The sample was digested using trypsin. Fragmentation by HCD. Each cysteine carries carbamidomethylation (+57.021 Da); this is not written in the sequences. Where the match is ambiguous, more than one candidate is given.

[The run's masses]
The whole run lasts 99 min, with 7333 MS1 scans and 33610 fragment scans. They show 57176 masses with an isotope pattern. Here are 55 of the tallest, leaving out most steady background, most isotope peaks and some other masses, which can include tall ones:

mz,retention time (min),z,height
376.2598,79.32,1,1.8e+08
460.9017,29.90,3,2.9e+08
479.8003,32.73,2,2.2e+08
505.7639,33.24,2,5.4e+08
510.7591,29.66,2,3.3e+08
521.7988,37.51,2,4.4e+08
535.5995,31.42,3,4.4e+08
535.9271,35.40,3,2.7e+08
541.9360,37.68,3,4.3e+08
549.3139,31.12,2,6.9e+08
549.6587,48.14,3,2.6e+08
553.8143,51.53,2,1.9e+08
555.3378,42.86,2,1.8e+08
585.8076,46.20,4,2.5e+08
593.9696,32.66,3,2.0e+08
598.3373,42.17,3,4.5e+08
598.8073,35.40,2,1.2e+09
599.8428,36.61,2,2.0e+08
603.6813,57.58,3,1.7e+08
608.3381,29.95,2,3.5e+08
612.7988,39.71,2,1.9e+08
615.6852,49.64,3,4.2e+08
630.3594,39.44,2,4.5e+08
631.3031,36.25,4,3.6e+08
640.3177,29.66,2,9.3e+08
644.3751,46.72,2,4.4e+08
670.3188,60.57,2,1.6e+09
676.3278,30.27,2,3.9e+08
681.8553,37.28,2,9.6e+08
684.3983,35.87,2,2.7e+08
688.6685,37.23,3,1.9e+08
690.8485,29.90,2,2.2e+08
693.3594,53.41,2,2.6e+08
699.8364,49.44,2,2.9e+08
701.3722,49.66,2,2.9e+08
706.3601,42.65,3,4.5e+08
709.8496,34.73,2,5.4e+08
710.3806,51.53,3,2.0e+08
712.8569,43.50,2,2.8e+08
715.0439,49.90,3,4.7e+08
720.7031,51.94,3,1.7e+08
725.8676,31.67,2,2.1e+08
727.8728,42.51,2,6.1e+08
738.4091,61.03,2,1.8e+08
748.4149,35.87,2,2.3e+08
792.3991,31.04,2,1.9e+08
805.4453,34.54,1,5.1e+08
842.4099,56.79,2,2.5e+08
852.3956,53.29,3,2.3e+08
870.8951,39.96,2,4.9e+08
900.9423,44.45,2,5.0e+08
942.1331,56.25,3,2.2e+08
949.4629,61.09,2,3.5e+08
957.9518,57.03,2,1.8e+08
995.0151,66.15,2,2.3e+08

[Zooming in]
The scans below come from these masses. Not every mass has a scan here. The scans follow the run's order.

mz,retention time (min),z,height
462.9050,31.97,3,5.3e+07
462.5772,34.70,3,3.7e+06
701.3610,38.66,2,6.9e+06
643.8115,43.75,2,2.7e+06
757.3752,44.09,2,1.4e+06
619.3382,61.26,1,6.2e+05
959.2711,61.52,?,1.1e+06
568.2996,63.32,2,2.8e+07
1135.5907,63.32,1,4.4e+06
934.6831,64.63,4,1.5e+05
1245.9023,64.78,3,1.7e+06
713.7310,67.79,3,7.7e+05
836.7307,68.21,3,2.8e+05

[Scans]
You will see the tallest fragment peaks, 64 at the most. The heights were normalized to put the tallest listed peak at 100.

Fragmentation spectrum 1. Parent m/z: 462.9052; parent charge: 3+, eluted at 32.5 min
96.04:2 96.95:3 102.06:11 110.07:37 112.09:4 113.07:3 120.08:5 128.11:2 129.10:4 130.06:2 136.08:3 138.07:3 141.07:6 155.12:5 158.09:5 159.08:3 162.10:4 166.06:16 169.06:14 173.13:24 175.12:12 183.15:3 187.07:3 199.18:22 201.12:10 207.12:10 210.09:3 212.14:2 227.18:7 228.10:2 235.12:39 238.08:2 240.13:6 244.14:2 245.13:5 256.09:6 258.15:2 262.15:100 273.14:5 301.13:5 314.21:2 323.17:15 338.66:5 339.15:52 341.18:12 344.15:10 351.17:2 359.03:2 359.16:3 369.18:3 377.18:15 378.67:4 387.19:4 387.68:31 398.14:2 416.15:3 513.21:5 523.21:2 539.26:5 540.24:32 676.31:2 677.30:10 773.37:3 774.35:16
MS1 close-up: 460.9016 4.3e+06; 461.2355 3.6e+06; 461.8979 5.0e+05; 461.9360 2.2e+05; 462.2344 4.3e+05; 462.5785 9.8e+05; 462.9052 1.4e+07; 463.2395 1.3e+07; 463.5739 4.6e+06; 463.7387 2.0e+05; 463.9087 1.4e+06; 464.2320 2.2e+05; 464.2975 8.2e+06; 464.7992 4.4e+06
Proposed peptides:
  EGSLLLPHYN[+0.9840]SR 0.50
  EGSILLPHYN[+0.9840]SR 0.50
Peaks accounted for (best match):
m/z 262.15: y2
m/z 339.15: y5(2+)
m/z 235.12: PH internal
m/z 110.07: imm. H
m/z 540.24: y4
m/z 387.68: y6(2+)
m/z 173.13: SL-CO internal
m/z 199.18: LL-CO internal
m/z 774.35: y6
m/z 377.18: y3
m/z 169.06: b2-H2O
m/z 175.12: y1
m/z 102.06: a1
m/z 201.12: SL internal
m/z 677.30: y5
m/z 207.12: PH-CO internal
m/z 227.18: LL internal
m/z 240.13: GSL-H2O internal
m/z 256.09: b3-H2O
m/z 245.13: y2-NH3
m/z 301.13: HY internal
m/z 513.21: PHYN[+0.9840] internal
m/z 273.14: HY-CO internal
m/z 158.09: y1-NH3
m/z 378.67: y6-H2O(2+)
m/z 112.09: imm. R-NH3
m/z 387.19: b4
m/z 159.08: a2
m/z 369.18: b4-H2O
m/z 187.07: b2
m/z 136.08: imm. Y
m/z 359.16: y3-H2O
m/z 258.15: GSL internal
m/z 244.14: y2-H2O
m/z 523.21: y4-NH3
m/z 314.21: SLL internal

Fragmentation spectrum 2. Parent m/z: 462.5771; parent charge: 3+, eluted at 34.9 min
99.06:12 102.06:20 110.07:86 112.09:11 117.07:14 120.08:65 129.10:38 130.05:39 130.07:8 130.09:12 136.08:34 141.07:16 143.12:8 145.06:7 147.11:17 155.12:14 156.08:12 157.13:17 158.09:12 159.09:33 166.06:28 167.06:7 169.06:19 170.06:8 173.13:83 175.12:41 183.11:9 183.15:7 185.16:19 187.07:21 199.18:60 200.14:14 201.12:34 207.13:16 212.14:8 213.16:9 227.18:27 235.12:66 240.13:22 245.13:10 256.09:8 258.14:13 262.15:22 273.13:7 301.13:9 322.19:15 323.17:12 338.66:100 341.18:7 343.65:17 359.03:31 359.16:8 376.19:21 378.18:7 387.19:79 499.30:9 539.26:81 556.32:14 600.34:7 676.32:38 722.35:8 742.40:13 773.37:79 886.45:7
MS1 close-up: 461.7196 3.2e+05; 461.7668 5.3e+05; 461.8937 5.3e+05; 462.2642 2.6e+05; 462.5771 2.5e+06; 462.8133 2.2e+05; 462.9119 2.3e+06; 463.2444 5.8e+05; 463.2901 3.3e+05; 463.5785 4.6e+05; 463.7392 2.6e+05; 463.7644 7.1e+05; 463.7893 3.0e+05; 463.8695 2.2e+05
Proposed peptides:
  EGSLLLPHYNSR 0.50
  EGSILLPHYNSR 0.50
Peaks accounted for (best match):
m/z 338.66: y5(2+)
m/z 110.07: imm. H
m/z 173.13: SL-CO internal
m/z 539.26: y4
m/z 773.37: y6
m/z 387.19: b4
m/z 235.12: PH internal
m/z 199.18: LL-CO internal
m/z 175.12: y1
m/z 676.32: y5
m/z 136.08: imm. Y
m/z 201.12: SL internal
m/z 227.18: LL internal
m/z 262.15: y2
m/z 240.13: GSL-H2O internal
m/z 376.19: y3
m/z 187.07: b2
m/z 102.06: a1
m/z 169.06: b2-H2O
m/z 207.13: PH-CO internal
m/z 117.07: GS-CO internal
m/z 258.14: GSL internal
m/z 158.09: y1-NH3
m/z 112.09: imm. R-NH3
m/z 245.13: y2-NH3
m/z 301.13: HY internal
m/z 183.11: SL-H2O internal
m/z 359.16: y3-NH3
m/z 256.09: b3-H2O
m/z 145.06: GS internal
m/z 273.13: HY-CO internal
m/z 886.45: y7
m/z 378.18: y6-H2O(2+)

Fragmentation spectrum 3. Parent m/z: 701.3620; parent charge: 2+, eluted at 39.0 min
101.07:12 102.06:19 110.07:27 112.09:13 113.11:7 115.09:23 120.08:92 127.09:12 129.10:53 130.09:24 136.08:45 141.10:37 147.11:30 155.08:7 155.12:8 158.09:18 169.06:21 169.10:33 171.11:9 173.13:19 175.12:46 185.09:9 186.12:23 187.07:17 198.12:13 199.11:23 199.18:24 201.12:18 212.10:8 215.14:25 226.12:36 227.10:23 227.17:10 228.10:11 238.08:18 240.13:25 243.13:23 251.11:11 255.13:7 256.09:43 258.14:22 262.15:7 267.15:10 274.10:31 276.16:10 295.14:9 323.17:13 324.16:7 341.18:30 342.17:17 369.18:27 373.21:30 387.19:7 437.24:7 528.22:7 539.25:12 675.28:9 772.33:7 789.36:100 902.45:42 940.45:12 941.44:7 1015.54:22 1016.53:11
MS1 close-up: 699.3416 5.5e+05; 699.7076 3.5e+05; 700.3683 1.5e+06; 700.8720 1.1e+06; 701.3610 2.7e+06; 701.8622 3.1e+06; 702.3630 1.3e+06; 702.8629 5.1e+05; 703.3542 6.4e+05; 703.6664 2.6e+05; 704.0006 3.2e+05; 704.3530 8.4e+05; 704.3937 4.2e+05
Proposed peptides:
  EGSLLLPH[+15.9949]YNSR 0.30
  EGSILLPH[+15.9949]YNSR 0.30
  EGSLLLP[+15.9949]HYNSR 0.10
Peaks accounted for (best match):
m/z 789.36: y6
m/z 175.12: y1
m/z 136.08: imm. Y
m/z 256.09: b3-H2O
m/z 902.45: y7
m/z 274.10: b3
m/z 110.07: imm. H
m/z 369.18: b4-H2O
m/z 240.13: GSL-H2O internal
m/z 258.14: GSL internal
m/z 1015.54: y8
m/z 169.06: b2-H2O
m/z 102.06: a1
m/z 158.09: y1-NH3
m/z 187.07: b2
m/z 112.09: imm. R-NH3
m/z 539.25: y4
m/z 675.28: y5-NH3
m/z 772.33: y6-NH3
m/z 262.15: y2
m/z 387.19: b4
m/z 528.22: PH[+15.9949]YN internal

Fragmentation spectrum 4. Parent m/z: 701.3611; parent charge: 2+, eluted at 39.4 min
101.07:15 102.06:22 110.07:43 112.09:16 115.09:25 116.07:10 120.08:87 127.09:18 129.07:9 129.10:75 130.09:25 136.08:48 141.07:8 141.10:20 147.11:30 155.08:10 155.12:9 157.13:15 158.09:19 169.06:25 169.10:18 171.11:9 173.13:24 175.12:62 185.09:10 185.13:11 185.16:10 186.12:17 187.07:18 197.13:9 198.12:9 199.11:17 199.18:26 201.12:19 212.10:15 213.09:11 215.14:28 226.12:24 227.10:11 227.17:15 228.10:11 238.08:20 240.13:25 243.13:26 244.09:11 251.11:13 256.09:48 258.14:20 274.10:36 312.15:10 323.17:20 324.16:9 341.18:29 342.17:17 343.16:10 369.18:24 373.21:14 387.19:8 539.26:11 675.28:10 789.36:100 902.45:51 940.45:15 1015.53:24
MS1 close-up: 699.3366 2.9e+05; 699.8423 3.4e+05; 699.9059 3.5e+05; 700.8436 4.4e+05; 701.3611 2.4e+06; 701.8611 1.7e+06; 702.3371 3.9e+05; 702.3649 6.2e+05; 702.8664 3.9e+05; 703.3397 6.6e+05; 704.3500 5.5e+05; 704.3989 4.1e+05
Proposed peptides:
  EGSLLLPH[+15.9949]YNSR 0.30
  EGSILLPH[+15.9949]YNSR 0.30
  EGSLLLP[+15.9949]HYNSR 0.10
Peaks accounted for (best match):
m/z 789.36: y6
m/z 175.12: y1
m/z 902.45: y7
m/z 256.09: b3-H2O
m/z 136.08: imm. Y
m/z 110.07: imm. H
m/z 274.10: b3
m/z 169.06: b2-H2O
m/z 240.13: GSL-H2O internal
m/z 369.18: b4-H2O
m/z 1015.53: y8
m/z 102.06: a1
m/z 258.14: GSL internal
m/z 158.09: y1-NH3
m/z 187.07: b2
m/z 112.09: imm. R-NH3
m/z 539.26: y4
m/z 675.28: y5-NH3
m/z 387.19: b4

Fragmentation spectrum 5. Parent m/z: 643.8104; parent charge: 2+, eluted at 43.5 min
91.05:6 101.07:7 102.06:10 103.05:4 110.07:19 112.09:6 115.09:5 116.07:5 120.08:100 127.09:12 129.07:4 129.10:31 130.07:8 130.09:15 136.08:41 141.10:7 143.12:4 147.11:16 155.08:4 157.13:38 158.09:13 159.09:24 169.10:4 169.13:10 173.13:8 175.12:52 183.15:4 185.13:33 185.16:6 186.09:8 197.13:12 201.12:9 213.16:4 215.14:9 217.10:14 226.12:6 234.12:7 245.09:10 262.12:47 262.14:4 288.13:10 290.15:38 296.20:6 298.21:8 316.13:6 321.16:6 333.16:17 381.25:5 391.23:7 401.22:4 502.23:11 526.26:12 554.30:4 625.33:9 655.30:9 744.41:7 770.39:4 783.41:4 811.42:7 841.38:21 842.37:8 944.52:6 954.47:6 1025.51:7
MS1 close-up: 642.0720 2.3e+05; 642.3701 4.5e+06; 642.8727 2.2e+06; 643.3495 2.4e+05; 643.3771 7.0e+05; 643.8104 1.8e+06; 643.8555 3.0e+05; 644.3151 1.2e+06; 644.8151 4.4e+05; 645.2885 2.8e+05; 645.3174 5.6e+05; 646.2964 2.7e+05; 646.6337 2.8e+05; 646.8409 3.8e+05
Proposed peptides:
  FNALWESTYR 0.99
Peaks accounted for:
m/z 120.08: imm. F
m/z 175.12: y1
m/z 262.12: b2
m/z 136.08: imm. Y
m/z 157.13: AL-CO internal
m/z 185.13: AL internal
m/z 159.09: imm. W
m/z 841.38: y6
m/z 333.16: b3
m/z 158.09: y1-NH3
m/z 526.26: y4
m/z 102.06: imm. E
m/z 245.09: b2-NH3
m/z 655.30: y5
m/z 186.09: NA internal
m/z 1025.51: y8
m/z 234.12: a2
m/z 321.16: y2-NH3
m/z 316.13: b3-NH3
m/z 954.47: y7
m/z 112.09: imm. R-NH3

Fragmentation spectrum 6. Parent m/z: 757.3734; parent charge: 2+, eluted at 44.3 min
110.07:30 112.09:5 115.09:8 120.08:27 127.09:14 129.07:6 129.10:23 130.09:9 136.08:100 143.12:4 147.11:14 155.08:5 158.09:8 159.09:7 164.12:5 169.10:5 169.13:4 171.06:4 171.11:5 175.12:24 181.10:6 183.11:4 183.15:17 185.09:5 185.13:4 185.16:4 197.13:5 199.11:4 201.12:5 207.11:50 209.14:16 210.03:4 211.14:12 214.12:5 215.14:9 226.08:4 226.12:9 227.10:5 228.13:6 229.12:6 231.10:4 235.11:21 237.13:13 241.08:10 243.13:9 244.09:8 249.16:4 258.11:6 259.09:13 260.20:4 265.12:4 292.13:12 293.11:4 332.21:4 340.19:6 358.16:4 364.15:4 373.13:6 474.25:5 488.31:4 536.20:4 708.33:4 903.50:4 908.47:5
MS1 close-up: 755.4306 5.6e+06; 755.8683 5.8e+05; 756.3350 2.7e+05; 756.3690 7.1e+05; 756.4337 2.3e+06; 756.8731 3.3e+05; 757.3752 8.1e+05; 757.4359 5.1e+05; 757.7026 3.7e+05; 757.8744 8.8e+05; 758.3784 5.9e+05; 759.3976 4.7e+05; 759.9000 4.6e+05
Proposed peptides:
  AYEEIYQEDLIK 0.99
Peaks accounted for:
m/z 136.08: imm. Y
m/z 207.11: a2
m/z 129.10: y1-H2O
m/z 235.11: b2
m/z 147.11: y1
m/z 130.09: y1-NH3
m/z 373.13: QED internal
m/z 908.47: y7
m/z 260.20: y2
m/z 488.31: y4
m/z 536.20: YQED internal
m/z 358.16: EDL internal
m/z 364.15: b3

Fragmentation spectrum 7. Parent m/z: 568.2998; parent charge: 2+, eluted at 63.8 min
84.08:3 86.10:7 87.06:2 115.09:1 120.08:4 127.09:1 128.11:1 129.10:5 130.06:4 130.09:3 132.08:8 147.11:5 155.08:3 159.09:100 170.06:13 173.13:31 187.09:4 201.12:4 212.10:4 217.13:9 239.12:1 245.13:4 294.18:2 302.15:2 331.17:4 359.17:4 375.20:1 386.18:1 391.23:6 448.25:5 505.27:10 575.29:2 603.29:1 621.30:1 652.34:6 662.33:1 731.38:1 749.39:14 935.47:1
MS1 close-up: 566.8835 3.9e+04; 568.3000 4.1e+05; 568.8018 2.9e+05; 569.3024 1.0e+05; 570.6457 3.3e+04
Proposed peptides:
  SLWPFGGPFK 0.99
Peaks accounted for:
m/z 159.09: imm. W
m/z 173.13: a2
m/z 749.39: y7
m/z 505.27: y5
m/z 217.13: PF-CO internal
m/z 86.10: imm. L/I
m/z 391.23: y3
m/z 652.34: y6
m/z 147.11: y1
m/z 129.10: y1-H2O
m/z 448.25: y4
m/z 201.12: b2
m/z 212.10: GGP internal
m/z 245.13: PF internal
m/z 359.17: PFGG internal
m/z 120.08: imm. F
m/z 84.08: imm. K-NH3
m/z 130.09: y1-NH3
m/z 155.08: GP internal
m/z 302.15: PFG internal
m/z 294.18: y2
m/z 375.20: y7(2+)
m/z 127.09: GP-CO internal
m/z 935.47: y8
m/z 603.29: PFGGPF internal

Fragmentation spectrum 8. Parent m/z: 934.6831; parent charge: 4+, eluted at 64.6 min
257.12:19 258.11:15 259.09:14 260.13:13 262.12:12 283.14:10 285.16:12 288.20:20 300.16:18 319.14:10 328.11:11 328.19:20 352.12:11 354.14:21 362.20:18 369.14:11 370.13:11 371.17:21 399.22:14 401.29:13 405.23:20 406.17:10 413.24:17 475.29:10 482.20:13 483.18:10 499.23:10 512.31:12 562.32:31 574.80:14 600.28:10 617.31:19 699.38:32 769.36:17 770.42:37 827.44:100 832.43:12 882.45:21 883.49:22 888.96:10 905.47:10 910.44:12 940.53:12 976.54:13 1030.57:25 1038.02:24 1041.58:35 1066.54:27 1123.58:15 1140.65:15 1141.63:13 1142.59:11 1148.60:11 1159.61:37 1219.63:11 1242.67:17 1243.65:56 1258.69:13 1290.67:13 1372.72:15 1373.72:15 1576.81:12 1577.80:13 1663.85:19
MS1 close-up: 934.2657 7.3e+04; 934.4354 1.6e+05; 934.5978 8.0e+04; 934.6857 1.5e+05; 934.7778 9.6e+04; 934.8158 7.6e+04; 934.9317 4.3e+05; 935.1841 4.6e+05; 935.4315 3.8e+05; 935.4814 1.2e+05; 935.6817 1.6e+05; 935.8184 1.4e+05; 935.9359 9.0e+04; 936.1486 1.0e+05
Proposed peptides:
  GGQQQEEESEEQNEGNSVLSGFNVEFLAHSLNTK 0.90
Peaks accounted for:
m/z 770.42: y7
m/z 1159.61: y10
m/z 699.38: y6
m/z 562.32: y5
m/z 1030.57: y9
m/z 883.49: y8
m/z 354.14: b4-NH3
m/z 371.17: b4
m/z 1663.85: y15
m/z 362.20: y3
m/z 1373.72: y12 13C
m/z 1372.72: y12
m/z 482.20: b5-NH3
m/z 1577.80: y14 13C
m/z 1258.69: y11
m/z 832.43: y15(2+)
m/z 1576.81: y14
m/z 1142.59: y10-NH3
m/z 888.96: y16(2+)
m/z 475.29: y4
m/z 406.17: SGFN internal
m/z 499.23: b5
m/z 319.14: GFN internal

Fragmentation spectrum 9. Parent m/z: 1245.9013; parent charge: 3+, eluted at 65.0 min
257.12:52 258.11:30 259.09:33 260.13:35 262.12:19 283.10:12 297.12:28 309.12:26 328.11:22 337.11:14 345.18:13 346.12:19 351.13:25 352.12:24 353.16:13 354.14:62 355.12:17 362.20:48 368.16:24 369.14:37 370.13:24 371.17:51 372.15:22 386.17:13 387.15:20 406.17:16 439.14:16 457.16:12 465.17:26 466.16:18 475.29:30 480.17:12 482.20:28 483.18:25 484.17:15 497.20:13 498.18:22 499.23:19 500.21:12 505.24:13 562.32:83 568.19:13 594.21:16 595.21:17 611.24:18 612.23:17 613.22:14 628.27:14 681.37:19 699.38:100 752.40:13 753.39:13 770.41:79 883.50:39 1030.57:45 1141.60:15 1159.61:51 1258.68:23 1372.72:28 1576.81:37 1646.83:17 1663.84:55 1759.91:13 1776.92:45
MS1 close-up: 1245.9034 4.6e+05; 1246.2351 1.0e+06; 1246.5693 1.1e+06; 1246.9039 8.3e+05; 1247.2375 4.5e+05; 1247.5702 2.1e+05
Same neutral mass as scan 8, in a different charge state and at about the same time. The peaks in common include scan 8's y7, y8, y9, y10, y11, y12, y14 and y15.
Proposed peptides:
  GGQQQEEESEEQNEGNSVLSGFNVEFLAHSLNTK 0.90
Peaks accounted for:
m/z 699.38: y6
m/z 562.32: y5
m/z 770.41: y7
m/z 354.14: b4-NH3
m/z 1663.84: y15
m/z 257.12: QQ internal
m/z 1159.61: y10
m/z 371.17: b4
m/z 362.20: y3
m/z 1776.92: y16
m/z 1030.57: y9
m/z 883.50: y8
m/z 1576.81: y14
m/z 369.14: QEE-H2O internal
m/z 258.11: QE internal
m/z 475.29: y4
m/z 482.20: b5-NH3
m/z 1372.72: y12
m/z 368.16: QQE-H2O internal
m/z 1258.68: y11
m/z 328.11: EES-H2O internal
m/z 387.15: QEE internal
m/z 681.37: y6-H2O
m/z 262.12: FN internal
m/z 346.12: EES internal
m/z 611.24: b6-NH3
m/z 1646.83: y15-NH3
m/z 406.17: SGFN internal
m/z 1141.60: y10-H2O
m/z 628.27: b6
m/z 1759.91: y16-NH3
m/z 345.18: y3-NH3
m/z 753.39: y7-NH3
m/z 752.40: y7-H2O
m/z 386.17: QQE internal
m/z 353.16: b4-H2O

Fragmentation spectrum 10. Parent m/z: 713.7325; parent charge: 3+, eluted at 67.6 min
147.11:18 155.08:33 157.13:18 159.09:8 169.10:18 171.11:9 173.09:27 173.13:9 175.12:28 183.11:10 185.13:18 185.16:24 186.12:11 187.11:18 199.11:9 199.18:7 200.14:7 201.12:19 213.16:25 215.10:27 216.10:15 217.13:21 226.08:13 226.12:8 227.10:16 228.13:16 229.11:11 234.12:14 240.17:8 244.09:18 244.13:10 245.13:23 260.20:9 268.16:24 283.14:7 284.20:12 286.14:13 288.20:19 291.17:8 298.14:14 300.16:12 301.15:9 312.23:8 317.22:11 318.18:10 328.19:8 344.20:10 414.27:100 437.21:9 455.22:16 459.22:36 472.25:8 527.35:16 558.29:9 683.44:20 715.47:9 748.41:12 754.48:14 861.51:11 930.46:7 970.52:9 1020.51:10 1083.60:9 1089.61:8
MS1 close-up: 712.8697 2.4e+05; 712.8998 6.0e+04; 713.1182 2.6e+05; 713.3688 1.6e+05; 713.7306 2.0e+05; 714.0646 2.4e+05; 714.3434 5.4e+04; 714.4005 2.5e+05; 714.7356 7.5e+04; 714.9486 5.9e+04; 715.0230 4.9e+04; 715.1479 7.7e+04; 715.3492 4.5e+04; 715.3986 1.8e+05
Proposed peptides: no peptide assigned

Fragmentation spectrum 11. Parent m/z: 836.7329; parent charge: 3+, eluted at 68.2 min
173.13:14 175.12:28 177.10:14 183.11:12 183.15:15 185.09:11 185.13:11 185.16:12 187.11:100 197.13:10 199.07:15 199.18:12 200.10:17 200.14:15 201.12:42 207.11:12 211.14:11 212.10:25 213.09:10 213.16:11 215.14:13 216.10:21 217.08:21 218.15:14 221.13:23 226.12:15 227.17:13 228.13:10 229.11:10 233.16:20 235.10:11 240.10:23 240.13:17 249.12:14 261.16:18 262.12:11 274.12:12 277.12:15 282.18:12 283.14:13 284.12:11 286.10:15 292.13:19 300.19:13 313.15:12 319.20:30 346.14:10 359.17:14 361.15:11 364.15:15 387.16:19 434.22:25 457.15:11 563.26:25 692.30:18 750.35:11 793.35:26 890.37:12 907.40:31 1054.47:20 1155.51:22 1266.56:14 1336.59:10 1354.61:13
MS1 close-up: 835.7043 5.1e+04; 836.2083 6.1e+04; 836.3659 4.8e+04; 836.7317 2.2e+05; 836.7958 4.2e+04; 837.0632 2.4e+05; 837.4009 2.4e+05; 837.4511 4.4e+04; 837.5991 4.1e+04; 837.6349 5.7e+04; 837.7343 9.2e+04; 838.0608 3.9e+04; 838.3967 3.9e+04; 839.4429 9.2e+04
Proposed peptides:
  SVLSGFSSEFLAQTFNTEEDTAK 0.99
Peaks accounted for:
m/z 187.11: b2
m/z 201.12: y2-NH3
m/z 907.40: y8
m/z 319.20: y3
m/z 793.35: y7
m/z 434.22: y4
m/z 563.26: y5
m/z 1155.51: y10
m/z 1054.47: y9
m/z 292.13: SGF internal
m/z 692.30: y6
m/z 200.14: y2-H2O
m/z 364.15: SEF internal
m/z 218.15: y2
m/z 1266.56: y11-NH3
m/z 300.19: b3
m/z 1354.61: y12
m/z 890.37: y8-NH3
m/z 274.12: SGF-H2O internal
m/z 282.18: b3-H2O
m/z 346.14: SEF-H2O internal
m/z 1336.59: y12-H2O

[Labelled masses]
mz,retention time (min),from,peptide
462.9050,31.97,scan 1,EGSLLLPHYN[+0.9840]SR (I or L uncertain)
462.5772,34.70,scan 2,EGSLLLPHYNSR (I or L uncertain)
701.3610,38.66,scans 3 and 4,EGSLLLPH[+15.9949]YNSR (only a guess)
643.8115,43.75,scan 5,FNALWESTYR
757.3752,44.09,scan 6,AYEEIYQEDLIK
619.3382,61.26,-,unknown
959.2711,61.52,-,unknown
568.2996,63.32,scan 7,SLWPFGGPFK
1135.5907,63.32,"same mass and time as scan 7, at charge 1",SLWPFGGPFK
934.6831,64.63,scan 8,GGQQQEEESEEQNEGNSVLSGFNVEFLAHSLNTK
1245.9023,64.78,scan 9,GGQQQEEESEEQNEGNSVLSGFNVEFLAHSLNTK
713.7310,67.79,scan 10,unknown
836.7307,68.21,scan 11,SVLSGFSSEFLAQTFNTEEDTAK